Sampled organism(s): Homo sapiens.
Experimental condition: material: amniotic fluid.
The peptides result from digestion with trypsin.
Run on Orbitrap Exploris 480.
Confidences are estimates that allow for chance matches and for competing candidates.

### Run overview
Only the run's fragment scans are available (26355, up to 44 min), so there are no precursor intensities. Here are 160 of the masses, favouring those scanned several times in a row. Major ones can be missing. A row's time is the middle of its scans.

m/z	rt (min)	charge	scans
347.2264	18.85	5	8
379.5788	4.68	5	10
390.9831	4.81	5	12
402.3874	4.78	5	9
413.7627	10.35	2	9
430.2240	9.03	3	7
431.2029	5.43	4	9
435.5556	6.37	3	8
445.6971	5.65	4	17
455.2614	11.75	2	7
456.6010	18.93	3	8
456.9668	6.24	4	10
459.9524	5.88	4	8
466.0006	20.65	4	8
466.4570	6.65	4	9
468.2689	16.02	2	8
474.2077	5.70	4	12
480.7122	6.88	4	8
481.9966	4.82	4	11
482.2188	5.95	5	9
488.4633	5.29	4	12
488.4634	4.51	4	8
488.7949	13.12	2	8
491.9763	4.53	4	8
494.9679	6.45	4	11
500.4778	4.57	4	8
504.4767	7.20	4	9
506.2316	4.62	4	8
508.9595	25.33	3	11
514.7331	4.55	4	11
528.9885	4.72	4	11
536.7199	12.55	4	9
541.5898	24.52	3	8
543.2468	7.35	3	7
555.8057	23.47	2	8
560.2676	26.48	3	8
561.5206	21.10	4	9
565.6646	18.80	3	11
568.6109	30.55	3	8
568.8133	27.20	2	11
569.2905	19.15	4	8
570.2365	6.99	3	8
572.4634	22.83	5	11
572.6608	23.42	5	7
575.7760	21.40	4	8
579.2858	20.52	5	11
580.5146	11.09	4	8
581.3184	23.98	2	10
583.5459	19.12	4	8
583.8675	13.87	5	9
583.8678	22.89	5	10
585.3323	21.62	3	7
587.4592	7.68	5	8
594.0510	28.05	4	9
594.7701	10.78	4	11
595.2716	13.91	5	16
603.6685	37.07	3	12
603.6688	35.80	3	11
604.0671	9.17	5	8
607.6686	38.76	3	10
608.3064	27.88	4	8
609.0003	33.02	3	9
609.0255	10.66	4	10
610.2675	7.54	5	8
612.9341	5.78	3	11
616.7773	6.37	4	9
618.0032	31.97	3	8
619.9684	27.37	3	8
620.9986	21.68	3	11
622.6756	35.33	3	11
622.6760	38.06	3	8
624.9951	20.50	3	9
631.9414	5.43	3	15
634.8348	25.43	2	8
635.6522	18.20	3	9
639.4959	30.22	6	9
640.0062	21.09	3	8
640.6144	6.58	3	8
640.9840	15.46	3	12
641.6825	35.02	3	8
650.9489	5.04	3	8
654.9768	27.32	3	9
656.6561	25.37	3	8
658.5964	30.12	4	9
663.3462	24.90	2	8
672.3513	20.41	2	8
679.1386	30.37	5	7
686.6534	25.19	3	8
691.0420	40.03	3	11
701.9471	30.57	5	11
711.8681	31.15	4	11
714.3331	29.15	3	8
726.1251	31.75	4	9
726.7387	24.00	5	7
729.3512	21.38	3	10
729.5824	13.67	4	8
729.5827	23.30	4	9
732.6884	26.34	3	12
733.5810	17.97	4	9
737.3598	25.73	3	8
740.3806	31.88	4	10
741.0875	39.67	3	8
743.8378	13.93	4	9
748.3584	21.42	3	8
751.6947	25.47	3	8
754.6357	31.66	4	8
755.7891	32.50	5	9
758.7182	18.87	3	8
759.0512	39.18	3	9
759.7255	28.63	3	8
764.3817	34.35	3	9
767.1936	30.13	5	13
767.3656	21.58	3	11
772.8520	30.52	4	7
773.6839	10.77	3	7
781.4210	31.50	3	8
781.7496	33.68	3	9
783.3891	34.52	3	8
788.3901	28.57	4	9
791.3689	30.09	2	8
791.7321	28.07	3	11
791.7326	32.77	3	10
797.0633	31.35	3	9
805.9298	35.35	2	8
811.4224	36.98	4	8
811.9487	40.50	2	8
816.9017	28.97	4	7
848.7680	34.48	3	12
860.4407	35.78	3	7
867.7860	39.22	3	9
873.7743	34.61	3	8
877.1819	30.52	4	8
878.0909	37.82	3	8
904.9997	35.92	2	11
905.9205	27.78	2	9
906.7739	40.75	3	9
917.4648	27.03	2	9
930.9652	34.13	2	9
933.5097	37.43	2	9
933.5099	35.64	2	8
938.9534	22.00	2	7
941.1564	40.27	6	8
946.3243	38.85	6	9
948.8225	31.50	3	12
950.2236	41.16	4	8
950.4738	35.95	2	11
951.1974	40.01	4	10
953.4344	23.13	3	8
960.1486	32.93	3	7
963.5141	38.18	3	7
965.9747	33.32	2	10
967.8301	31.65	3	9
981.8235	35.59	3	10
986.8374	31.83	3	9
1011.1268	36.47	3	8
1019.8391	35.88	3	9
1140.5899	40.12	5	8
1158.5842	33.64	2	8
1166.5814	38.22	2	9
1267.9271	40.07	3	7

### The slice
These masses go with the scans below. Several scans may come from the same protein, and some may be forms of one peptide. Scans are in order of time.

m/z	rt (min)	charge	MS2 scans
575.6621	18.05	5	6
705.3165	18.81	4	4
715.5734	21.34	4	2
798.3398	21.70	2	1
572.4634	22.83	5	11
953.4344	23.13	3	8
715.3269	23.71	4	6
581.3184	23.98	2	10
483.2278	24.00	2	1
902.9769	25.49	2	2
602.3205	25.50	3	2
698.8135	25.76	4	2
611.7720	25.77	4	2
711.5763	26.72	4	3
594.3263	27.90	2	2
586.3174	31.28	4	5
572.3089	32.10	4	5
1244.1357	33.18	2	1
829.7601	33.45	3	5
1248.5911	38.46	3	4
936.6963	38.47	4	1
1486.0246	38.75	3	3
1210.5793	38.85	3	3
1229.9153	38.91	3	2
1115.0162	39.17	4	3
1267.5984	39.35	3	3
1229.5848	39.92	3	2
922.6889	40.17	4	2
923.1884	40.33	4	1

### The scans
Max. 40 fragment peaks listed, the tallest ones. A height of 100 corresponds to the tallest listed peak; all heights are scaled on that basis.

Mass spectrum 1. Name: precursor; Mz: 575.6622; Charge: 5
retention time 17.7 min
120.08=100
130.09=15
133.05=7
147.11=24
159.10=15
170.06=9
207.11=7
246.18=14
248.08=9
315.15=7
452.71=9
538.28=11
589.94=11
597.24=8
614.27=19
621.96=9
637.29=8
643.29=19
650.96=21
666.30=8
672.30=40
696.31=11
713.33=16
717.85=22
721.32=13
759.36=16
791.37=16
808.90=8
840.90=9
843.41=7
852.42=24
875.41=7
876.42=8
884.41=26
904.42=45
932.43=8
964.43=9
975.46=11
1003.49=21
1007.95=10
Plausible peptides:
- WQQGNVFSC[Carbamidomethyl]SVM[Oxidation]HEALH[Carbamidomethyl]NHYTQK: 10%
- WQQGNVFSC[Carbamidomethyl]SVM[Oxidation]HEALHNH[Carbamidomethyl]YTQK: 10%
- WQQGNVFSC[Carbamidomethyl]SVM[Oxidation]H[Carbamidomethyl]EALHNHYTQK: 10%
Marked peaks under the best match: 120.08 (immonium F), 130.09 (y1-NH3), 147.11 (y1), 315.15 (b2), 589.94 (y14^3), 597.24 (b5-NH3), 614.27 (b5), 643.29 (y15^3), 672.30 (y16^3), 696.31 (b6-NH3), 713.33 (b6), 717.85 (y11^2), 721.32 (y17^3), 759.36 (y12-CH4SO^2), 791.37 (y12^2), 808.90 (y13-CH4SO^2), 840.90 (y13^2), 852.42 (y14-CH4SO^2), 875.41 (y14-H2O^2), 884.41 (y14^2), 932.43 (y15-CH4SO^2), 964.43 (y15^2), 1007.95 (y16^2)

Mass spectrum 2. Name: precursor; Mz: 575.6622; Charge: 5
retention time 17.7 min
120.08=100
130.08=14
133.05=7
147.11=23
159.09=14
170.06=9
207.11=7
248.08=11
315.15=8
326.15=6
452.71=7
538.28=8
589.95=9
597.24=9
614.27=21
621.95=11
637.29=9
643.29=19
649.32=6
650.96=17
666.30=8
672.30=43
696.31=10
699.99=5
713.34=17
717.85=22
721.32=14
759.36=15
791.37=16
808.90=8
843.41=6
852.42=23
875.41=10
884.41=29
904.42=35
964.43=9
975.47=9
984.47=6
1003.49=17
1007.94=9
Plausible peptides:
- WQQGNVFSC[Carbamidomethyl]SVM[Oxidation]HEALH[Carbamidomethyl]NHYTQK: 35%
- WQQGNVFSC[Carbamidomethyl]SVM[Oxidation]HEALHNH[Carbamidomethyl]YTQK: 35%
Marked peaks under the best match: 120.08 (immonium F), 130.08 (y1-NH3), 147.11 (y1), 315.15 (b2), 589.95 (y14^3), 597.24 (b5-NH3), 614.27 (b5), 643.29 (y15^3), 649.32 (y10^2), 672.30 (y16^3), 696.31 (b6-NH3), 713.34 (b6), 717.85 (y11^2), 721.32 (y17^3), 759.36 (y12-CH4SO^2), 791.37 (y12^2), 852.42 (y14-CH4SO^2), 875.41 (y14-H2O^2), 884.41 (y14^2), 964.43 (y15^2), 984.47 (y7), 1007.94 (y16^2)

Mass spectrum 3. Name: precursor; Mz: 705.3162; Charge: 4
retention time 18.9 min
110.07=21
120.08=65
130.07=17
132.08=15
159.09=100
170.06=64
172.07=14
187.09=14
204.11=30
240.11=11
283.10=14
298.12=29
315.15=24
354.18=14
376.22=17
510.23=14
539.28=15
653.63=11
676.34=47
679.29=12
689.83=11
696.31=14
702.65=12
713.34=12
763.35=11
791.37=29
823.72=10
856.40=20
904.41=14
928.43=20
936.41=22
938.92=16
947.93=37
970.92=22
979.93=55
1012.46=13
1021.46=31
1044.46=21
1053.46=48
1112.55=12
Plausible peptides:
- WQQGNVFSC[Carbamidomethyl]SVM[Oxidation]HEALHN[Deamidated]HYTQK: 98%
Marked peaks: 110.07 (immonium H), 120.08 (immonium F), 159.09 (immonium W), 172.07 (int GN), 298.12 (b2-NH3), 315.15 (b2), 376.22 (y3), 539.28 (y4), 676.34 (y5), 689.83 (y11^2), 696.31 (b6-NH3), 702.65 (y17^3), 713.34 (b6), 763.35 (y12^2), 791.37 (y6), 856.40 (y14^2), 904.41 (y15-CH4SO^2), 928.43 (y7), 936.41 (y15^2), 947.93 (y16-CH4SO^2), 970.92 (y16-H2O^2), 979.93 (y16^2), 1021.46 (y17-CH4SO^2), 1044.46 (y17-H2O^2), 1053.46 (y17^2), 1112.55 (y9)

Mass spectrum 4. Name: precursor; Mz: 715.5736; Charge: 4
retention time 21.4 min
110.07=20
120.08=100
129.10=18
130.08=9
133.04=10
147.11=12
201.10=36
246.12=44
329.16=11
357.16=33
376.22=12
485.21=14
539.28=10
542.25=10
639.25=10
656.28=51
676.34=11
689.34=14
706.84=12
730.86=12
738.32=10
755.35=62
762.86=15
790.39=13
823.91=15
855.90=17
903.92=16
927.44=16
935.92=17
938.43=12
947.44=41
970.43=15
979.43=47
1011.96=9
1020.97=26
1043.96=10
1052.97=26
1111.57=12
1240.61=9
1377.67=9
Relative to scan 3, the neutral mass is about 41.03 Da heavier. Recurring here: scan 3's y3, y4 and y5.
Plausible peptides:
- [Acetyl]-WQQGNVFSC[Carbamidomethyl]SVM[Oxidation]HEALHNHYTQK: 90%
Marked peaks: 110.07 (immonium H), 120.08 (immonium F), 133.04 (immonium C(cam)), 147.11 (y1), 201.10 (a1), 329.16 (a2), 357.16 (b2), 376.22 (y3), 485.21 (b3), 539.28 (y4), 639.25 (b5-NH3), 656.28 (b5), 676.34 (y5), 689.34 (y11^2), 730.86 (y12-CH4SO^2), 738.32 (b6-NH3), 755.35 (b6), 762.86 (y12^2), 790.39 (y6), 823.91 (y14-CH4SO^2), 855.90 (y14^2), 903.92 (y15-CH4SO^2), 927.44 (y7), 935.92 (y15^2), 947.44 (y16-CH4SO^2), 970.43 (y16-H2O^2), 979.43 (y16^2), 1020.97 (y17-CH4SO^2), 1043.96 (y17-H2O^2), 1052.97 (y17^2), 1111.57 (y9), 1240.61 (y10), 1377.67 (y11)

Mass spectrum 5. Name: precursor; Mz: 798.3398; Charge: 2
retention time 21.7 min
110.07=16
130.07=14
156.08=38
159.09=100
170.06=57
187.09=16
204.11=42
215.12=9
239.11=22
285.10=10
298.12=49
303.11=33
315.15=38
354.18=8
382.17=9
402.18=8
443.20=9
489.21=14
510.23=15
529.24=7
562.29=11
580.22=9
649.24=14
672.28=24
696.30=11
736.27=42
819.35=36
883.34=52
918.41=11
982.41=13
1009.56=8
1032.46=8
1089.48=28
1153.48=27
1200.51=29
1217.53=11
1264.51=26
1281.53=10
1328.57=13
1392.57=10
Plausible peptides:
- WQQGNVFSC[Carbamidomethyl]SVM[Oxidation]H: 99%
Marked peaks: 110.07 (immonium H), 156.08 (y1), 159.09 (immonium W), 239.11 (y2-CH4SO), 285.10 (y2-H2O), 298.12 (b2-NH3), 303.11 (y2), 315.15 (b2), 402.18 (y3), 443.20 (b3), 489.21 (y4), 649.24 (y5), 672.28 (y6-CH4SO), 736.27 (y6), 819.35 (y7-CH4SO), 883.34 (y7), 918.41 (y8-CH4SO), 982.41 (y8), 1032.46 (y9-CH4SO), 1089.48 (y10-CH4SO), 1153.48 (y10), 1217.53 (y11-CH4SO), 1264.51 (y11-NH3), 1281.53 (y11), 1392.57 (y12-NH3)

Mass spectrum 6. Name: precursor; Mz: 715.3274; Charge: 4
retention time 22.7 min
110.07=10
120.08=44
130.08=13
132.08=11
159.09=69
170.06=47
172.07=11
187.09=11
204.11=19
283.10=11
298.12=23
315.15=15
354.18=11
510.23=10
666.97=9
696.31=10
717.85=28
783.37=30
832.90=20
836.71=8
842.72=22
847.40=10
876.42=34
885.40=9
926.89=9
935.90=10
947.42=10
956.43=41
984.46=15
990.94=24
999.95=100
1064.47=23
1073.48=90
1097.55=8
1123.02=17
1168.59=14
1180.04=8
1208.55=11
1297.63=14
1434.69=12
Against scan 3, the neutral mass is about 40.04 Da heavier. The peaks in common include that scan's b2. Shifted by that mass, divided by the ion's charge: that scan's y12^2 to 783.37, y14^2 to 876.42, y15^2 to 956.43, y16^2 to 999.95, y17^2 to 1073.48.
Plausible peptides:
- WQQGNVFSC[Carbamidomethyl]SVMHEALHNH[Carbamidomethyl]YTQK: 60%
- WQQGNVFSC[Carbamidomethyl]SVMHEALHNHYTQK[Carbamidomethyl]: 5%
Marked peaks under the best match: 110.07 (immonium H), 120.08 (immonium F), 159.09 (immonium W), 172.07 (int GN), 298.12 (b2-NH3), 315.15 (b2), 666.97 (y16^3), 696.31 (b6-NH3), 717.85 (y11^2), 783.37 (y12^2), 832.90 (y13^2), 847.40 (y6), 876.42 (y14^2), 956.43 (y15^2), 984.46 (y7), 990.94 (y16-H2O^2), 999.95 (y16^2), 1064.47 (y17-H2O^2), 1073.48 (y17^2), 1097.55 (y8), 1123.02 (y18^2), 1168.59 (y9), 1180.04 (y19^2), 1208.55 (y20^2), 1297.63 (y10), 1434.69 (y11)

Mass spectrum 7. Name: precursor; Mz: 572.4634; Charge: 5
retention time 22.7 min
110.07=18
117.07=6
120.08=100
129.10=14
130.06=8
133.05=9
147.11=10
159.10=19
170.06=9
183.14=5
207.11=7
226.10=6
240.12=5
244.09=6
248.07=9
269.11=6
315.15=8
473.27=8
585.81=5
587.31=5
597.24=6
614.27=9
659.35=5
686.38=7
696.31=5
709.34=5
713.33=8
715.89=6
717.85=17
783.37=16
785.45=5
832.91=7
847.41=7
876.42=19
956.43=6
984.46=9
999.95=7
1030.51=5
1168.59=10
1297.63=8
Compared with scan 3, the neutral mass is about 40.04 Da heavier. Recurring here: scan 3's b2 and b6. Moved by the same mass, divided by the ion's charge: scan 3's y12^2 to 783.37, y14^2 to 876.42, y15^2 to 956.43, y16^2 to 999.95.
Plausible peptides:
- WQQGNVFSC[Carbamidomethyl]SVMHEALHNH[Carbamidomethyl]YTQK: 65%
- WQQGNVFSC[Carbamidomethyl]SVMHEALH[Carbamidomethyl]NHYTQK: 5%
Marked peaks under the best match: 110.07 (immonium H), 120.08 (immonium F), 147.11 (y1), 248.07 (int SC[Carbamidomethyl]), 269.11 (int MH), 315.15 (b2), 597.24 (b5-NH3), 614.27 (b5), 696.31 (b6-NH3), 709.34 (y11-NH3^2), 713.33 (b6), 717.85 (y11^2), 783.37 (y12^2), 847.41 (y6), 876.42 (y14^2), 956.43 (y15^2), 984.46 (y7), 999.95 (y16^2), 1168.59 (y9), 1297.63 (y10)

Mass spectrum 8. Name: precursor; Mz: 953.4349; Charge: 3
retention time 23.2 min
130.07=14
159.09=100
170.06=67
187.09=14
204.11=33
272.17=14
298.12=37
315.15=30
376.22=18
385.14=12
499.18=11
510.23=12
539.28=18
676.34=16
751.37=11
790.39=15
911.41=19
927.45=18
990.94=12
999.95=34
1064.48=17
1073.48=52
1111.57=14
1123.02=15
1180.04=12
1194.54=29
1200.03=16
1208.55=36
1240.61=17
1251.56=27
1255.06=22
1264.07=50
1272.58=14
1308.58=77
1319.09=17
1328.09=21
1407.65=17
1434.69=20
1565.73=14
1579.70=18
Compared with scan 4, the neutral mass is about 0.98 Da lighter. Recurring here: that scan's y3, y4, y5, y6, y7, y9 and y10.
Plausible peptides:
- WQQGNVFSC[Carbamidomethyl]SVMH[Carbamidomethyl]EALHNHYTQK: 75%
Marked peaks: 159.09 (immonium W), 298.12 (b2-NH3), 315.15 (b2), 376.22 (y3), 539.28 (y4), 676.34 (y5), 790.39 (y6), 927.45 (y7), 990.94 (y16-H2O^2), 999.95 (y16^2), 1064.48 (y17-H2O^2), 1073.48 (y17^2), 1111.57 (y9), 1123.02 (y18^2), 1180.04 (y19^2), 1200.03 (y20-NH3^2), 1208.55 (y20^2), 1240.61 (y10), 1264.07 (y21-NH3^2), 1272.58 (y21^2), 1328.09 (y22-NH3^2), 1434.69 (y11), 1565.73 (y12)

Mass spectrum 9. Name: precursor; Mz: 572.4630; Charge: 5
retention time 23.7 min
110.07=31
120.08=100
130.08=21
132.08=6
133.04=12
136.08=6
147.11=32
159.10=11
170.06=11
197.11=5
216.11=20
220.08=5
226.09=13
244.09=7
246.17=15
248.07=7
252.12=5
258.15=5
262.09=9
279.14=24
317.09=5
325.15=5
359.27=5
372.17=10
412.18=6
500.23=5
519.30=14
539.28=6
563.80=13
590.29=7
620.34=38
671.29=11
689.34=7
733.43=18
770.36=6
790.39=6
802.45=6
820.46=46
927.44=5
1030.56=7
Plausible peptides:
- [Carbamidomethyl]-WQQGNVFSC[Carbamidomethyl]SVMHEALHNHYTQK: 40%
Marked peaks: 110.07 (immonium H), 120.08 (immonium F), 130.08 (y1-NH3), 133.04 (immonium C(cam)), 136.08 (immonium Y), 147.11 (y1), 216.11 (a1), 258.15 (y2-NH3), 372.17 (b2), 500.23 (b3), 539.28 (y4), 671.29 (b5), 689.34 (y11^2), 770.36 (b6), 790.39 (y6), 927.44 (y7)

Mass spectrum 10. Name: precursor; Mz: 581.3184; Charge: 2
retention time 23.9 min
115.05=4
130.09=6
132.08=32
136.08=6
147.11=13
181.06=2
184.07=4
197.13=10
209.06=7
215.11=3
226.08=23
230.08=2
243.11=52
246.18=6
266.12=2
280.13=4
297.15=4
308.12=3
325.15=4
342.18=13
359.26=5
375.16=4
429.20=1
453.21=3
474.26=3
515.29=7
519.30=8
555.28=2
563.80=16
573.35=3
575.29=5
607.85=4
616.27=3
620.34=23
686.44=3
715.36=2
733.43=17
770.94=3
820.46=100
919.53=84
Plausible peptides:
- NQVSLTC[Carbamidomethyl]LVK: 99%
Marked peaks: 130.09 (y1-NH3), 147.11 (y1), 215.11 (a2), 226.08 (b2-NH3), 243.11 (b2), 246.18 (y2), 325.15 (b3-NH3), 342.18 (b3), 359.26 (y3), 429.20 (b4), 515.29 (y9-H2O^2), 519.30 (y4), 620.34 (y5), 733.43 (y6), 820.46 (y7), 919.53 (y8)

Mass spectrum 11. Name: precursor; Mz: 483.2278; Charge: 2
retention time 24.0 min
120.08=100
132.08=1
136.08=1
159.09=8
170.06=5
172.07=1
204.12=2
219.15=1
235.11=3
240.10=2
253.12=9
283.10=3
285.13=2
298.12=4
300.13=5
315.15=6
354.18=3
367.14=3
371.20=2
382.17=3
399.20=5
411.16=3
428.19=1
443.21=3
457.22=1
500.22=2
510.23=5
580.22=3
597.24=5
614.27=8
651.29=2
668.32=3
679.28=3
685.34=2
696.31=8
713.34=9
Relative to scan 5, this peptide measures about 630.22 Da lighter. Recurring here: that scan's b2 and b3. Shifted by that mass: scan 5's y7 to 253.12 (y2 here).
Plausible peptides:
- WQQGNVFS: 98%
Marked peaks: 120.08 (immonium F), 159.09 (immonium W), 172.07 (int GN), 235.11 (y2-H2O), 253.12 (y2), 298.12 (b2-NH3), 300.13 (int QGN), 315.15 (b2), 399.20 (int QGNV), 428.19 (int QQGN), 443.21 (b3), 500.22 (b4), 597.24 (b5-NH3), 614.27 (b5), 685.34 (a6), 696.31 (b6-NH3), 713.34 (b6)

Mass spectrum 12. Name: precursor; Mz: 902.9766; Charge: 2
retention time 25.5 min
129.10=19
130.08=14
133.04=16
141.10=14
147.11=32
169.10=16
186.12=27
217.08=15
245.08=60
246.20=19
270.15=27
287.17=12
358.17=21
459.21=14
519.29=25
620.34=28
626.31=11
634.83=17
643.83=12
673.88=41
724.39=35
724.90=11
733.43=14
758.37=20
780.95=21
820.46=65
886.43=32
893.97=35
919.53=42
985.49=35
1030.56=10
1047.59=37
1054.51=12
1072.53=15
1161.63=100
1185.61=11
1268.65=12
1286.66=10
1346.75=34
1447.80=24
Relative to scan 10, the neutral mass is about 643.32 Da heavier. Recurring here: that scan's y1, y4, y5, y6, y7 and y8. Shifted by that mass: scan 10's b2 to 886.43 (b7 here), b3 to 985.49 (b8 here), b4 to 1072.53 (b9 here).
Plausible peptides:
- DELTK[Carbamidomethyl]NQVSLTC[Carbamidomethyl]LVK: 90%
Marked peaks: 129.10 (y1-H2O), 130.08 (y1-NH3), 133.04 (immonium C(cam)), 147.11 (y1), 217.08 (a2), 287.17 (int TK[Carbamidomethyl]), 459.21 (b4), 519.29 (y4), 620.34 (y5), 626.31 (b5-H2O), 634.83 (b11-H2O^2), 643.83 (b11^2), 673.88 (y11^2), 733.43 (y6), 758.37 (b6), 780.95 (y13^2), 820.46 (y7), 886.43 (b7), 893.97 (p-H2O^2), 919.53 (y8), 985.49 (b8), 1030.56 (y9-NH3), 1047.59 (y9), 1054.51 (b9-H2O), 1072.53 (b9), 1161.63 (y10), 1185.61 (b10), 1268.65 (b11-H2O), 1286.66 (b11), 1346.75 (y11), 1447.80 (y12)

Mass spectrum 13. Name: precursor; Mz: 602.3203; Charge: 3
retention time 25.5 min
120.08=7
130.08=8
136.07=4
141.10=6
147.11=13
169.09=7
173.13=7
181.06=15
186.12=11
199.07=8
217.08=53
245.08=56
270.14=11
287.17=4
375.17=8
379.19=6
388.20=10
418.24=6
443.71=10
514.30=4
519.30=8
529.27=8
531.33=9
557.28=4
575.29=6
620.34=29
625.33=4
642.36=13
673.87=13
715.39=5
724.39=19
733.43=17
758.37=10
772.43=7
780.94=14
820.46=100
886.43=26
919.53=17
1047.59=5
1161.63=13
Same neutral mass as scan 12, at another charge and at about the same time. Recurring here: that scan's y5, y6, y7, y8, y9, y10, y11^2 and y13^2.
Plausible peptides:
- DELTK[Carbamidomethyl]NQVSLTC[Carbamidomethyl]LVK: 90%
Marked peaks: 147.11 (y1), 217.08 (a2), 245.08 (b2), 287.17 (int TK[Carbamidomethyl]), 375.17 (int LTC[Carbamidomethyl]), 514.30 (int LTK[Carbamidomethyl]N), 519.30 (y4), 529.27 (int TK[Carbamidomethyl]NQ), 620.34 (y5), 673.87 (y11^2), 733.43 (y6), 758.37 (b6), 772.43 (y13-NH3^2), 780.94 (y13^2), 820.46 (y7), 886.43 (b7), 919.53 (y8), 1047.59 (y9), 1161.63 (y10)

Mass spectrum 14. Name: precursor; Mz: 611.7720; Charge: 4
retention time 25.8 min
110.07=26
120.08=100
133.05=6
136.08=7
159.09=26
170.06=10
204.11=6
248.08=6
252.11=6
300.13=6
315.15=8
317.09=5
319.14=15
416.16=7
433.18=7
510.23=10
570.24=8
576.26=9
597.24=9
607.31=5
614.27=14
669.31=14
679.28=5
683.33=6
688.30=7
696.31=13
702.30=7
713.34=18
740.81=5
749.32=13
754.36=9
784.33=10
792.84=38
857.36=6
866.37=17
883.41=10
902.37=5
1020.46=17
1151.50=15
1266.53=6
Relative to scan 11, this peptide measures about 1478.62 Da heavier. Recurring here: scan 11's b2, b5 and b6.
Plausible peptides:
- WQQGNVFSC[Carbamidomethyl]SVMHEALHNHY: 99%
Marked peaks: 110.07 (immonium H), 120.08 (immonium F), 136.08 (immonium Y), 159.09 (immonium W), 252.11 (int HN), 300.13 (int QGN), 315.15 (b2), 319.14 (y2), 416.16 (y3-NH3), 433.18 (y3), 570.24 (y4), 576.26 (y9^2), 597.24 (b5-NH3), 614.27 (b5), 669.31 (y11^2), 683.33 (y5), 696.31 (b6-NH3), 713.34 (b6), 740.81 (y12-NH3^2), 749.32 (y12^2), 754.36 (y6), 784.33 (y13-NH3^2), 792.84 (y13^2), 857.36 (y14-H2O^2), 866.37 (y14^2), 883.41 (y7), 1020.46 (y8), 1151.50 (y9)

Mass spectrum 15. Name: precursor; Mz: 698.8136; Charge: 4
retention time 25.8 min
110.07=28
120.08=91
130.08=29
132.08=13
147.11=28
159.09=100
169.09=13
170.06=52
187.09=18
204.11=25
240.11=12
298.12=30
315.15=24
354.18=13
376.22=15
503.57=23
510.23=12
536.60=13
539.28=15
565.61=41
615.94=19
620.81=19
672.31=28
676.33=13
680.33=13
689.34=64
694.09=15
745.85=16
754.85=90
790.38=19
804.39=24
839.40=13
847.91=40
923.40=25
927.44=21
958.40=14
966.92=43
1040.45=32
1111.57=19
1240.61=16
Against scan 14, this peptide measures about 348.17 Da heavier. Shared peaks include scan 14's b2. Moved by the same mass, divided by the ion's charge: that scan's y12^2 to 923.40 (y15^2 here), y13^2 to 966.92 (y16^2 here), y14^2 to 1040.45 (y17^2 here).
Plausible peptides:
- WQQGNVFSC[Trioxidation]SVMHEALHNHYTQK: 90%
Marked peaks: 110.07 (immonium H), 120.08 (immonium F), 147.11 (y1), 159.09 (immonium W), 298.12 (b2-NH3), 315.15 (b2), 376.22 (y3), 503.57 (y12^3), 536.60 (y13^3), 539.28 (y4), 565.61 (y14^3), 615.94 (y15^3), 620.81 (y10^2), 680.33 (y11-H2O^2), 689.34 (y11^2), 745.85 (y12-H2O^2), 754.85 (y12^2), 790.38 (y6), 804.39 (y13^2), 839.40 (y14-NH3^2), 847.91 (y14^2), 923.40 (y15^2), 927.44 (y7), 958.40 (y16-NH3^2), 966.92 (y16^2), 1040.45 (y17^2), 1111.57 (y9), 1240.61 (y10)

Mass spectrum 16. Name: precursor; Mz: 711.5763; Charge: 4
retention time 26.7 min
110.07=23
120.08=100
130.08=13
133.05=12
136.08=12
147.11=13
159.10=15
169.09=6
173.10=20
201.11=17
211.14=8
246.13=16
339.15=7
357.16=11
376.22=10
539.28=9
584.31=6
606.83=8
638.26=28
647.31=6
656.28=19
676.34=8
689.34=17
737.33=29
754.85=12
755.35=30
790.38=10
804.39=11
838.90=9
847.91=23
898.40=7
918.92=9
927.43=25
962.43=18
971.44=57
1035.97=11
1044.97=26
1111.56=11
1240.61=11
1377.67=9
Compared with scan 4, the neutral mass is about 15.99 Da lighter. The peaks in common include that scan's y3, y4, y5, y6, y9, y10, y11 and y11^2. Moved by the same mass, divided by the ion's charge: scan 4's y12^2 to 754.85, y14^2 to 847.91, y16^2 to 971.44, y17^2 to 1044.97.
Plausible peptides:
- [Acetyl]-WQQGNVFSC[Carbamidomethyl]SVMHEALHNHYTQK: 90%
Marked peaks: 110.07 (immonium H), 120.08 (immonium F), 136.08 (immonium Y), 147.11 (y1), 357.16 (b2), 376.22 (y3), 539.28 (y4), 638.26 (b5-H2O), 656.28 (b5), 676.34 (y5), 689.34 (y11^2), 737.33 (b6-H2O), 754.85 (y12^2), 755.35 (b6), 790.38 (y6), 804.39 (y13^2), 838.90 (y14-H2O^2), 847.91 (y14^2), 918.92 (y15-H2O^2), 962.43 (y16-H2O^2), 971.44 (y16^2), 1035.97 (y17-H2O^2), 1044.97 (y17^2), 1111.56 (y9), 1240.61 (y10), 1377.67 (y11)

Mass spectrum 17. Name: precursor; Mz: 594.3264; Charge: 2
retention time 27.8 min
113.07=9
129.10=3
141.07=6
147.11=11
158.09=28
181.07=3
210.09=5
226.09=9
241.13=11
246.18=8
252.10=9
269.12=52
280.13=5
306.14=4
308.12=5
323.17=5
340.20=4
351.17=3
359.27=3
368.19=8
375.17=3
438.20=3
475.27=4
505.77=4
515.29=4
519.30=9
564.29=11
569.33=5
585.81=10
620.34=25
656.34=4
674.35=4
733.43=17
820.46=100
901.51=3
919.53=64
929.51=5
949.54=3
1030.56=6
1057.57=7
Against scan 10, the neutral mass is about 26.02 Da heavier. Shared peaks include scan 10's y1, y3, y4, y5, y6, y7 and y8. Shifted by that mass: scan 10's b2 to 269.12, b3 to 368.19.
Plausible peptides:
- [Delta:H(2)C(2)]-NQVSLTC[Carbamidomethyl]LVK: 75%
Marked peaks: 113.07 (a1), 129.10 (y1-H2O), 141.07 (b1), 147.11 (y1), 241.13 (a2), 252.10 (b2-NH3), 269.12 (b2), 340.20 (a3), 351.17 (b3-NH3), 359.27 (y3), 368.19 (b3), 375.17 (int LTC[Carbamidomethyl]), 438.20 (b4-NH3), 515.29 (y9-H2O^2), 519.30 (y4), 585.81 (p-NH3^2), 620.34 (y5), 733.43 (y6), 820.46 (y7), 901.51 (y8-H2O), 919.53 (y8), 1030.56 (y9-NH3)

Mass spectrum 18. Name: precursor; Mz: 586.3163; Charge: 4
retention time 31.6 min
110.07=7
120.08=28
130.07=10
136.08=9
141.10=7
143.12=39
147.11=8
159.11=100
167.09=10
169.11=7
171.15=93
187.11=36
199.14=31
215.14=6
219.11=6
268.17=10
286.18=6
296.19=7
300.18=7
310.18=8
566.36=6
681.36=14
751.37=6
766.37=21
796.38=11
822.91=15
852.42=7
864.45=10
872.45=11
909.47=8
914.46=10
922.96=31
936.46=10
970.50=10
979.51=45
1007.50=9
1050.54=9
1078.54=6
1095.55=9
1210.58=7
Plausible peptides:
- VVSVLTVLHQDWLNGK[Glutaryl]EYK: 85%
Marked peaks: 110.07 (immonium H), 136.08 (immonium Y), 147.11 (y1), 199.14 (b2), 268.17 (b3-H2O), 286.18 (b3), 310.18 (y2), 681.36 (y4), 766.37 (y11^2), 822.91 (y12^2), 852.42 (y6), 872.45 (y13^2), 914.46 (y14-NH3^2), 922.96 (y14^2), 970.50 (y15-H2O^2), 979.51 (y15^2)

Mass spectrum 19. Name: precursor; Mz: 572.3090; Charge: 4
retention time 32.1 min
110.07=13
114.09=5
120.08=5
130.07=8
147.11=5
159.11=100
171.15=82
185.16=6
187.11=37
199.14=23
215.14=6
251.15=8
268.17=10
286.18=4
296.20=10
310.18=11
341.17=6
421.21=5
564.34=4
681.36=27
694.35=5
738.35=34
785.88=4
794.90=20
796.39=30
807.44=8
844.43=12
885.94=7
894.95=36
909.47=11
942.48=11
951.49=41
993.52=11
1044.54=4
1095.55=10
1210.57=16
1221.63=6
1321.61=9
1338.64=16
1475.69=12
Compared with scan 18, the neutral mass is about 56.03 Da lighter. Recurring here: scan 18's b2, b3, y1 and y2. Shifted by that mass, divided by the ion's charge: that scan's y6 to 796.39, y11^2 to 738.35, y12^2 to 794.90, y13^2 to 844.43, y14^2 to 894.95.
Plausible peptides:
- VVSVLTVLHQDWLNGK[Carboxymethyl]EYK: 70%
Marked peaks: 110.07 (immonium H), 147.11 (y1), 171.15 (a2), 199.14 (b2), 215.14 (int LT), 251.15 (int LH), 268.17 (b3-H2O), 286.18 (b3), 310.18 (y2), 421.21 (y3-H2O), 738.35 (y11^2), 785.88 (y12-H2O^2), 794.90 (y12^2), 796.39 (y6), 844.43 (y13^2), 885.94 (y14-H2O^2), 894.95 (y14^2), 909.47 (y7), 942.48 (y15-H2O^2), 951.49 (y15^2), 1044.54 (y17^2), 1095.55 (y8), 1210.57 (y9), 1321.61 (y10-NH3), 1338.64 (y10), 1475.69 (y11)

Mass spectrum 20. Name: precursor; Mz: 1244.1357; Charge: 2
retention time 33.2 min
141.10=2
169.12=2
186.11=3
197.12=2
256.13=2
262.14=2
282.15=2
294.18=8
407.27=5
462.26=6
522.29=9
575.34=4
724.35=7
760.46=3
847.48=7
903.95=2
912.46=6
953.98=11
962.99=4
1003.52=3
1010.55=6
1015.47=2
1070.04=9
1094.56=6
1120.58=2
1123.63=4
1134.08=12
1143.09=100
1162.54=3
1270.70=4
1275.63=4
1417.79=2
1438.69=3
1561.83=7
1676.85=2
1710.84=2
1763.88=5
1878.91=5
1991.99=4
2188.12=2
Plausible peptides:
- TTPPVLDSDGSFFLYSK[Carbamidomethyl]LTVDK: 90%
Marked peaks: 262.14 (y2), 282.15 (b3-H2O), 294.18 (int PPV), 407.27 (int PPVL), 462.26 (y4), 522.29 (int PPVLD), 575.34 (y5), 760.46 (y6), 1010.55 (y8), 1094.56 (y19^2), 1123.63 (y9), 1134.08 (y20-H2O^2), 1143.09 (y20^2), 1270.70 (y10), 1561.83 (y13), 1676.85 (y14), 1763.88 (y15), 1878.91 (y16), 1991.99 (y17), 2188.12 (y19)

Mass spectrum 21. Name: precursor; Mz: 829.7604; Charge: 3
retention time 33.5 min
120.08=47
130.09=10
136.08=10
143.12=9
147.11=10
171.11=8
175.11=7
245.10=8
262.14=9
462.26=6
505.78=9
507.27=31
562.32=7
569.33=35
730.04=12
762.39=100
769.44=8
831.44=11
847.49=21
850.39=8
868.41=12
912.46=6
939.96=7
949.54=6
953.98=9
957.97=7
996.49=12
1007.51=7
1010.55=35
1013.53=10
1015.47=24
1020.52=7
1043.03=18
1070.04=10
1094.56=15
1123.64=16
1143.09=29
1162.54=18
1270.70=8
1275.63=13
Same neutral mass as scan 20, at another charge and at about the same time. Shared peaks include scan 20's y2, y4, y8, y9, y10, y19^2 and y20^2.
Plausible peptides:
- TTPPVLDSDGSFFLYSK[Carbamidomethyl]LTVDK: 70%
Marked peaks: 120.08 (immonium F), 130.09 (y1-NH3), 136.08 (immonium Y), 147.11 (y1), 175.11 (a2), 262.14 (y2), 462.26 (y4), 505.78 (y8^2), 562.32 (y9^2), 730.04 (y19^3), 762.39 (y20^3), 847.49 (y7), 939.96 (y16^2), 996.49 (y17^2), 1010.55 (y8), 1094.56 (y19^2), 1123.64 (y9), 1143.09 (y20^2), 1270.70 (y10)

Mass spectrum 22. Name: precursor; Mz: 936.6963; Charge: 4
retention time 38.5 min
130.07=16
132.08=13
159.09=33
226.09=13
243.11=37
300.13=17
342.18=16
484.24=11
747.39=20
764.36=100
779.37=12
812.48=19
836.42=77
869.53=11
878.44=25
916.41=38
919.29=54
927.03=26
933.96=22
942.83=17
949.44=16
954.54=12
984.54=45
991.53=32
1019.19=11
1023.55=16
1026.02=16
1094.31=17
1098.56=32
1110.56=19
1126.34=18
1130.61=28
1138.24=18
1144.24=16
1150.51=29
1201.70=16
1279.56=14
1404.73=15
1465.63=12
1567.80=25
Plausible peptides:
- NQVSLTC[Carbamidomethyl]LVK[Carbamidomethyl]GFYPSDIAVEWESNGQPENNYK: 35%
Marked peaks: 159.09 (immonium W), 226.09 (b2-NH3), 243.11 (b2), 342.18 (b3), 484.24 (int PSDIA), 764.36 (y6), 933.96 (b16^2), 949.44 (y8), 1026.02 (b18^2), 1150.51 (y10), 1279.56 (y11), 1404.73 (b12), 1465.63 (y12), 1567.80 (b13)

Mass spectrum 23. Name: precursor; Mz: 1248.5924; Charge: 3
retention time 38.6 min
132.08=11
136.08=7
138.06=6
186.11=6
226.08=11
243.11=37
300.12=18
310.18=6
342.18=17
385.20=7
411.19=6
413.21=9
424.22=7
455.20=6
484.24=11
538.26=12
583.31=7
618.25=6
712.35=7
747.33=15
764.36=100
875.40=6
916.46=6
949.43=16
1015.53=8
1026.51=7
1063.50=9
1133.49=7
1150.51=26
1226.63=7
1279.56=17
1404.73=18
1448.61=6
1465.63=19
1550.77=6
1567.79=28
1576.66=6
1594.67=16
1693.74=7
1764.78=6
Plausible peptides:
- NQVSLTC[Carbamidomethyl]LVK[Carbamidomethyl]GFYPSDIAVEWESNGQPENNYK: 70%
Marked peaks: 136.08 (immonium Y), 226.08 (b2-NH3), 243.11 (b2), 310.18 (y2), 342.18 (b3), 411.19 (b4-H2O), 413.21 (int PSDI), 424.22 (y3), 484.24 (int PSDIA), 538.26 (y4), 583.31 (int PSDIAV), 618.25 (int PENNY), 747.33 (y6-NH3), 764.36 (y6), 875.40 (y7-NH3), 916.46 (b8), 949.43 (y8), 1015.53 (b9), 1133.49 (y10-NH3), 1150.51 (y10), 1279.56 (y11), 1404.73 (b12), 1448.61 (y12-NH3), 1465.63 (y12), 1550.77 (b13-NH3), 1567.79 (b13), 1576.66 (y13-H2O), 1594.67 (y13), 1693.74 (y14), 1764.78 (y15)

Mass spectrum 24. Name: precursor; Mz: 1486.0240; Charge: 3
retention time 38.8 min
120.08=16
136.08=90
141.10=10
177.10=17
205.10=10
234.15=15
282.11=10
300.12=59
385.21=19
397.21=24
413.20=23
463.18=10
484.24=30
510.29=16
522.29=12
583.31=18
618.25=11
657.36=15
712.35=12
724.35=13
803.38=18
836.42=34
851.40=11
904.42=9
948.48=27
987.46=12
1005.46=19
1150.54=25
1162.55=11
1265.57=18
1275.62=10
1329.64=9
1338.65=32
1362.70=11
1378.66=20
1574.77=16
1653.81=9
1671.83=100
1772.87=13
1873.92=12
Plausible peptides:
- GFYPSDIAVEWESNGQPENNYK[Carbamidomethyl]TTPPVLDSDGSFFLYSK: 30%
- GFYPSDIAVEWESNGQPE[Carbamidomethyl]NNYKTTPPVLDSDGSFFLYSK: 10%
Marked peaks under the best match: 120.08 (immonium F), 136.08 (immonium Y), 177.10 (a2), 205.10 (b2), 234.15 (y2), 397.21 (y3), 413.20 (int PSDI), 463.18 (int YPSD), 484.24 (int PSDIA), 510.29 (y4), 522.29 (int PPVLD), 583.31 (int PSDIAV), 618.25 (int PENNY), 657.36 (y5), 836.42 (y15^2), 851.40 (b8), 948.48 (y8), 1150.54 (y10), 1329.64 (y23-H2O^2), 1338.65 (y23^2), 1378.66 (y12), 1574.77 (y14), 1653.81 (y15-H2O), 1671.83 (y15), 1772.87 (y16), 1873.92 (y17)

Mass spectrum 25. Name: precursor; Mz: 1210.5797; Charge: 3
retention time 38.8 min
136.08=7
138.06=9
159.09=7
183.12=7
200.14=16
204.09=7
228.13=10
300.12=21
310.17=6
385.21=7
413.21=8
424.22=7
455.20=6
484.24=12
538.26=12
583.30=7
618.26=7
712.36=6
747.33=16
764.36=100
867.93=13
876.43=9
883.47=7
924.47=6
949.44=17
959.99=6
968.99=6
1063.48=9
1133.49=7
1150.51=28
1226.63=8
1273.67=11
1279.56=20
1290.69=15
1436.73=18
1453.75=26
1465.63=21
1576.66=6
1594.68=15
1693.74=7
Plausible peptides:
- NQVSLTCLVKGFYPSDIAVEWESNGQPENNYK: 90%
Marked peaks: 136.08 (immonium Y), 159.09 (immonium W), 200.14 (int QV-CO), 228.13 (int QV), 310.17 (y2), 424.22 (y3), 484.24 (int PSDIA), 538.26 (y4), 747.33 (y6-NH3), 764.36 (y6), 867.93 (b16-H2O^2), 924.47 (b17-H2O^2), 949.44 (y8), 959.99 (b18-H2O^2), 968.99 (b18^2), 1063.48 (y9), 1133.49 (y10-NH3), 1150.51 (y10), 1273.67 (b12-NH3), 1279.56 (y11), 1290.69 (b12), 1436.73 (b13-NH3), 1453.75 (b13), 1465.63 (y12), 1576.66 (y13-H2O), 1594.68 (y13), 1693.74 (y14)

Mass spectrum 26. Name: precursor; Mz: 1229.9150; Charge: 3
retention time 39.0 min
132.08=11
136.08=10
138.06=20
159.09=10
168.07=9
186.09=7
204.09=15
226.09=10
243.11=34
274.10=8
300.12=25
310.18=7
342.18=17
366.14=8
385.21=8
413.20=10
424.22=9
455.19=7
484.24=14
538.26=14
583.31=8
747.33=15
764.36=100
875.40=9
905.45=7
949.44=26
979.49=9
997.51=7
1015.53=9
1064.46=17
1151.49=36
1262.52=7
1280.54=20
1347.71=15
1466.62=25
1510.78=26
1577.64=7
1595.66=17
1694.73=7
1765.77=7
Compared with scan 25, the neutral mass is about 58.01 Da heavier. The peaks in common include scan 25's y2, y3, y4, y6 and y8.
Plausible peptides:
- NQVSLTC[Carbamidomethyl]LVKGFYPSDIAVEWESN[Deamidated]GQPENNYK: 98%
Marked peaks: 136.08 (immonium Y), 159.09 (immonium W), 186.09 (int GQ), 243.11 (b2), 310.18 (y2), 342.18 (b3), 413.20 (int PSDI), 424.22 (y3), 455.19 (int PENN), 484.24 (int PSDIA), 538.26 (y4), 583.31 (int PSDIAV), 747.33 (y6-NH3), 764.36 (y6), 875.40 (y7-NH3), 905.45 (b16^2), 949.44 (y8), 997.51 (b18^2), 1015.53 (b9), 1064.46 (y9), 1151.49 (y10), 1262.52 (y11-H2O), 1280.54 (y11), 1347.71 (b12), 1466.62 (y12), 1510.78 (b13), 1577.64 (y13-H2O), 1595.66 (y13), 1694.73 (y14), 1765.77 (y15)

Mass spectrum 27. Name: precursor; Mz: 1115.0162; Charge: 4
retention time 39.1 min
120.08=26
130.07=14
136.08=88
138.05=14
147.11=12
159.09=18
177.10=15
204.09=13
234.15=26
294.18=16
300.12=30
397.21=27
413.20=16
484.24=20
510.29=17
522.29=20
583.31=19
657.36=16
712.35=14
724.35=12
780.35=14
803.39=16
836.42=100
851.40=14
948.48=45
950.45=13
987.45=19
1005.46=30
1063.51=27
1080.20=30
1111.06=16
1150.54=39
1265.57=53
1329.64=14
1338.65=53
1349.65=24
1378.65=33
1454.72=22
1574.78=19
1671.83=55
Plausible peptides:
- GFYPSDIAVEWESNGQPENNYK[Carboxymethyl]TTPPVLDSDGSFFLYSK: 30%
Marked peaks: 120.08 (immonium F), 136.08 (immonium Y), 147.11 (y1), 159.09 (immonium W), 177.10 (a2), 234.15 (y2), 294.18 (int PPV), 397.21 (y3), 413.20 (int PSDI), 484.24 (int PSDIA), 510.29 (y4), 522.29 (int PPVLD), 583.31 (int PSDIAV), 657.36 (y5), 780.35 (b7), 836.42 (y15^2), 851.40 (b8), 948.48 (y8), 1063.51 (y9), 1150.54 (y10), 1378.65 (y12), 1574.78 (y14), 1671.83 (y15)

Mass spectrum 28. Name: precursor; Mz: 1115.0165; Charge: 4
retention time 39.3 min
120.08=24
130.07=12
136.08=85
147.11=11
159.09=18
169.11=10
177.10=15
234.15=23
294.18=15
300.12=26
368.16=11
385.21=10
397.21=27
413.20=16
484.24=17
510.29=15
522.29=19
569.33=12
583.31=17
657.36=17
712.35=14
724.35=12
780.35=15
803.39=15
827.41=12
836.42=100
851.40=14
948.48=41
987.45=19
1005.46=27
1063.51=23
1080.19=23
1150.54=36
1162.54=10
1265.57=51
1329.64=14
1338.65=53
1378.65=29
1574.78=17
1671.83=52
Plausible peptides:
- GFYPSDIAVEWESNGQPENNYK[Carboxymethyl]TTPPVLDSDGSFFLYSK: 30%
Marked peaks: 120.08 (immonium F), 136.08 (immonium Y), 147.11 (y1), 159.09 (immonium W), 177.10 (a2), 234.15 (y2), 294.18 (int PPV), 368.16 (b3), 397.21 (y3), 413.20 (int PSDI), 484.24 (int PSDIA), 510.29 (y4), 522.29 (int PPVLD), 583.31 (int PSDIAV), 657.36 (y5), 780.35 (b7), 827.41 (y15-H2O^2), 836.42 (y15^2), 851.40 (b8), 948.48 (y8), 1063.51 (y9), 1150.54 (y10), 1378.65 (y12), 1574.78 (y14), 1671.83 (y15)

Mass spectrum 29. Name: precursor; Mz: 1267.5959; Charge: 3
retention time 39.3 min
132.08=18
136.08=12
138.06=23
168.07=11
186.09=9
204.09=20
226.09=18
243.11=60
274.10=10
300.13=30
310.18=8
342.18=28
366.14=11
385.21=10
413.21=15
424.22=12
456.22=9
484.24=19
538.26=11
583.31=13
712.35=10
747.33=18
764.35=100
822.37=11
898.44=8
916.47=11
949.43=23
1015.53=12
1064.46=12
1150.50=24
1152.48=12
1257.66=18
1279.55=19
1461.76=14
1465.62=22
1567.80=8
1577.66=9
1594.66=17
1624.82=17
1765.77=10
Plausible peptides:
- NQVSLTC[Carbamidomethyl]LVK[Glutaryl]GFYPSDIAVEWESNGQPENNYK: 35%
Marked peaks: 136.08 (immonium Y), 226.09 (b2-NH3), 243.11 (b2), 310.18 (y2), 342.18 (b3), 413.21 (int PSDI), 424.22 (y3), 484.24 (int PSDIA), 538.26 (y4), 583.31 (int PSDIAV), 747.33 (y6-NH3), 764.35 (y6), 898.44 (b8-H2O), 949.43 (y8), 1015.53 (b9), 1150.50 (y10), 1257.66 (b10), 1279.55 (y11), 1461.76 (b12), 1465.62 (y12), 1577.66 (y13-NH3), 1594.66 (y13), 1624.82 (b13)

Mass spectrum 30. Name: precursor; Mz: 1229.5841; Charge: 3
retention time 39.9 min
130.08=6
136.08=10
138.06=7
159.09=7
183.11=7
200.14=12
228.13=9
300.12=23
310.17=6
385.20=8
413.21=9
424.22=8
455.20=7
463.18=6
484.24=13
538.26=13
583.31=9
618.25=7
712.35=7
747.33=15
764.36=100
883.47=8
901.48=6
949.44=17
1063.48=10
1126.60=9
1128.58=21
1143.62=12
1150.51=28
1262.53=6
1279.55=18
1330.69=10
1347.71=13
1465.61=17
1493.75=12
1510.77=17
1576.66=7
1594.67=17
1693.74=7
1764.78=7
Relative to scan 25, this peptide measures about 57.01 Da heavier. Shared peaks include scan 25's y4, y6, y8, y9, y10, y11, y13 and y14. Moved by the same mass: that scan's b12 to 1347.71, b13 to 1510.77.
Plausible peptides:
- NQVSLTC[Carbamidomethyl]LVKGFYPSDIAVEWESNGQPENNYK: 90%
Marked peaks: 136.08 (immonium Y), 159.09 (immonium W), 200.14 (int QV-CO), 228.13 (int QV), 310.17 (y2), 413.21 (int PSDI), 424.22 (y3), 463.18 (int YPSD), 484.24 (int PSDIA), 538.26 (y4), 583.31 (int PSDIAV), 618.25 (int PENNY), 747.33 (y6-NH3), 764.36 (y6), 949.44 (y8), 1063.48 (y9), 1126.60 (b10-NH3), 1143.62 (b10), 1150.51 (y10), 1262.53 (y11-NH3), 1279.55 (y11), 1330.69 (b12-NH3), 1347.71 (b12), 1493.75 (b13-NH3), 1510.77 (b13), 1576.66 (y13-H2O), 1594.67 (y13), 1693.74 (y14), 1764.78 (y15)

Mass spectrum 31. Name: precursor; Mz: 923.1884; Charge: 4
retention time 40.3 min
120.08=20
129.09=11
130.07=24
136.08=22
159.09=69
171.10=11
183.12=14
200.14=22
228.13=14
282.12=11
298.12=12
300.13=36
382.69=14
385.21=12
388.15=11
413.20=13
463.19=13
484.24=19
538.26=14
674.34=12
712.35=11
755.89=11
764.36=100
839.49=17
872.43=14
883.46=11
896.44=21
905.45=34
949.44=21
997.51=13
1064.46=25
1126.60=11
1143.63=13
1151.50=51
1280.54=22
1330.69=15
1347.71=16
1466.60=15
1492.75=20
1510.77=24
Plausible peptides:
- NQVSLTC[Carbamidomethyl]LVKGFYPSDIAVEWESN[Deamidated]GQPENNYK as its M+2 isotope: 90%
Marked peaks: 120.08 (immonium F), 136.08 (immonium Y), 159.09 (immonium W), 200.14 (int QV-CO), 228.13 (int QV), 382.69 (y6^2), 413.20 (int PSDI), 484.24 (int PSDIA), 538.26 (y4), 755.89 (b13^2), 764.36 (y6), 896.44 (b16-H2O^2), 905.45 (b16^2), 949.44 (y8), 997.51 (b18^2), 1064.46 (y9), 1126.60 (b10-NH3), 1143.63 (b10), 1151.50 (y10), 1280.54 (y11), 1330.69 (b12-NH3), 1347.71 (b12), 1492.75 (b13-H2O), 1510.77 (b13)

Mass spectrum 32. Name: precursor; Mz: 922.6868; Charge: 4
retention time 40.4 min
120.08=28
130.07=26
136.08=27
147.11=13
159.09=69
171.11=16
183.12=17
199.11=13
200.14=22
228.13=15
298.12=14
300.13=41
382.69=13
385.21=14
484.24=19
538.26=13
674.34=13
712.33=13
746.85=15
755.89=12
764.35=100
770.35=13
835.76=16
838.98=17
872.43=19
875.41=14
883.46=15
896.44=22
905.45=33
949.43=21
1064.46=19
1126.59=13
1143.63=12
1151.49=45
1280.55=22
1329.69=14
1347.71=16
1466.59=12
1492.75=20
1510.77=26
Same neutral mass as scan 26, in a different charge state. Recurring here: that scan's b16^2, y4, y6, y8, y9, y10, y11 and y12.
Plausible peptides:
- NQVSLTC[Carbamidomethyl]LVKGFYPSDIAVEWESN[Deamidated]GQPENNYK: 90%
Marked peaks: 120.08 (immonium F), 136.08 (immonium Y), 147.11 (y1), 159.09 (immonium W), 171.11 (int AV), 200.14 (int QV-CO), 228.13 (int QV), 382.69 (y6^2), 484.24 (int PSDIA), 538.26 (y4), 755.89 (b13^2), 764.35 (y6), 896.44 (b16-H2O^2), 905.45 (b16^2), 949.43 (y8), 1064.46 (y9), 1126.59 (b10-NH3), 1143.63 (b10), 1151.49 (y10), 1280.55 (y11), 1329.69 (b12-H2O), 1347.71 (b12), 1466.59 (y12), 1492.75 (b13-H2O), 1510.77 (b13)

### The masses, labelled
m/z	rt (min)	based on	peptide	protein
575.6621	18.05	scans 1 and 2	WQQGNVFSC[Carbamidomethyl]SVM[Oxidation]HEALH[Carbamidomethyl]NHYTQK (only a guess)	Immunoglobulin gamma-1 heavy chain (P0DOX5) (or a close relative), if the peptide is right
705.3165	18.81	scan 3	WQQGNVFSC[Carbamidomethyl]SVM[Oxidation]HEALHN[Deamidated]HYTQK	Immunoglobulin gamma-1 heavy chain (P0DOX5) (or a close relative)
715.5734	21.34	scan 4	[Acetyl]-WQQGNVFSC[Carbamidomethyl]SVM[Oxidation]HEALHNHYTQK	Immunoglobulin gamma-1 heavy chain (P0DOX5) (or a close relative)
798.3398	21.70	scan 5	WQQGNVFSC[Carbamidomethyl]SVM[Oxidation]H	Immunoglobulin gamma-1 heavy chain (P0DOX5) (or a close relative)
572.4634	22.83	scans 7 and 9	WQQGNVFSC[Carbamidomethyl]SVMHEALHNH[Carbamidomethyl]YTQK (uncertain)	Immunoglobulin gamma-1 heavy chain (P0DOX5) (or a close relative), if the peptide is right
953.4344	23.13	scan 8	WQQGNVFSC[Carbamidomethyl]SVMH[Carbamidomethyl]EALHNHYTQK (uncertain)	Immunoglobulin gamma-1 heavy chain (P0DOX5) (or a close relative), if the peptide is right
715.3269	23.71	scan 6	WQQGNVFSC[Carbamidomethyl]SVMHEALHNH[Carbamidomethyl]YTQK (uncertain)	Immunoglobulin gamma-1 heavy chain (P0DOX5) (or a close relative), if the peptide is right
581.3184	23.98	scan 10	NQVSLTC[Carbamidomethyl]LVK	Immunoglobulin gamma-1 heavy chain (P0DOX5) (or a close relative)
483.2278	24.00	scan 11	WQQGNVFS	Immunoglobulin gamma-1 heavy chain (P0DOX5) (or a close relative)
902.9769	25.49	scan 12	DELTK[Carbamidomethyl]NQVSLTC[Carbamidomethyl]LVK	Immunoglobulin gamma-1 heavy chain (P0DOX5) (or a close relative)
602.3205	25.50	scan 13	DELTK[Carbamidomethyl]NQVSLTC[Carbamidomethyl]LVK	Immunoglobulin gamma-1 heavy chain (P0DOX5) (or a close relative)
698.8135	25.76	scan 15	WQQGNVFSC[Trioxidation]SVMHEALHNHYTQK	Immunoglobulin gamma-1 heavy chain (P0DOX5) (or a close relative)
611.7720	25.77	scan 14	WQQGNVFSC[Carbamidomethyl]SVMHEALHNHY	Immunoglobulin gamma-1 heavy chain (P0DOX5) (or a close relative)
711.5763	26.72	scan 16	[Acetyl]-WQQGNVFSC[Carbamidomethyl]SVMHEALHNHYTQK	Immunoglobulin gamma-1 heavy chain (P0DOX5) (or a close relative)
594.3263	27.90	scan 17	[Delta:H(2)C(2)]-NQVSLTC[Carbamidomethyl]LVK (uncertain)	Immunoglobulin gamma-1 heavy chain (P0DOX5) (or a close relative), if the peptide is right
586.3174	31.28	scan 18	VVSVLTVLHQDWLNGK[Glutaryl]EYK	Immunoglobulin gamma-1 heavy chain (P0DOX5) (or a close relative)
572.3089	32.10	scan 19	VVSVLTVLHQDWLNGK[Carboxymethyl]EYK (uncertain)	Immunoglobulin gamma-1 heavy chain (P0DOX5) (or a close relative), if the peptide is right
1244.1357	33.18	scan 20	TTPPVLDSDGSFFLYSK[Carbamidomethyl]LTVDK	Immunoglobulin gamma-1 heavy chain (P0DOX5) (or a close relative)
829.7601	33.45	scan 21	TTPPVLDSDGSFFLYSK[Carbamidomethyl]LTVDK (uncertain)	Immunoglobulin gamma-1 heavy chain (P0DOX5) (or a close relative), if the peptide is right
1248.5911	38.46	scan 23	NQVSLTC[Carbamidomethyl]LVK[Carbamidomethyl]GFYPSDIAVEWESNGQPENNYK (uncertain)	Immunoglobulin gamma-1 heavy chain (P0DOX5) (or a close relative), if the peptide is right
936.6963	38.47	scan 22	NQVSLTC[Carbamidomethyl]LVK[Carbamidomethyl]GFYPSDIAVEWESNGQPENNYK (only a guess)	Immunoglobulin gamma-1 heavy chain (P0DOX5) (or a close relative), if the peptide is right
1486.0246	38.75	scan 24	GFYPSDIAVEWESNGQPENNYK[Carbamidomethyl]TTPPVLDSDGSFFLYSK (only a guess)	Immunoglobulin gamma-1 heavy chain (P0DOX5) (or a close relative), if the peptide is right
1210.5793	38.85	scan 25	NQVSLTCLVKGFYPSDIAVEWESNGQPENNYK	Immunoglobulin gamma-1 heavy chain (P0DOX5) (or a close relative)
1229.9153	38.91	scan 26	NQVSLTC[Carbamidomethyl]LVKGFYPSDIAVEWESN[Deamidated]GQPENNYK	Immunoglobulin gamma-1 heavy chain (P0DOX5) (or a close relative)
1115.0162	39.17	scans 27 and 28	GFYPSDIAVEWESNGQPENNYK[Carboxymethyl]TTPPVLDSDGSFFLYSK (only a guess)	Immunoglobulin gamma-1 heavy chain (P0DOX5) (or a close relative), if the peptide is right
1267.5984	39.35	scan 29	NQVSLTC[Carbamidomethyl]LVK[Glutaryl]GFYPSDIAVEWESNGQPENNYK (only a guess)	Immunoglobulin gamma-1 heavy chain (P0DOX5) (or a close relative), if the peptide is right
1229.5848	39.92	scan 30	NQVSLTC[Carbamidomethyl]LVKGFYPSDIAVEWESNGQPENNYK	Immunoglobulin gamma-1 heavy chain (P0DOX5) (or a close relative)
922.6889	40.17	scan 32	NQVSLTC[Carbamidomethyl]LVKGFYPSDIAVEWESN[Deamidated]GQPENNYK	Immunoglobulin gamma-1 heavy chain (P0DOX5) (or a close relative)
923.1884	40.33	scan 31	NQVSLTC[Carbamidomethyl]LVKGFYPSDIAVEWESN[Deamidated]GQPENNYK as its M+2 isotope	Immunoglobulin gamma-1 heavy chain (P0DOX5) (or a close relative)

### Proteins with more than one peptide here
- Scans 3, 4, 5, 10, 11, 12, 13, 14, 15, 16, 18, 20, 25, 26, 30, 31 and 32: 9 peptides of Immunoglobulin gamma-1 heavy chain (P0DOX5). These scans cover residues 304-322, 358-416 and 419-441 of its 449 residues. Each could also come from a close relative. Scans 1, 2, 6, 7, 8, 9, 17, 19, 21, 22, 23, 24, 27, 28 and 29 may belong here too.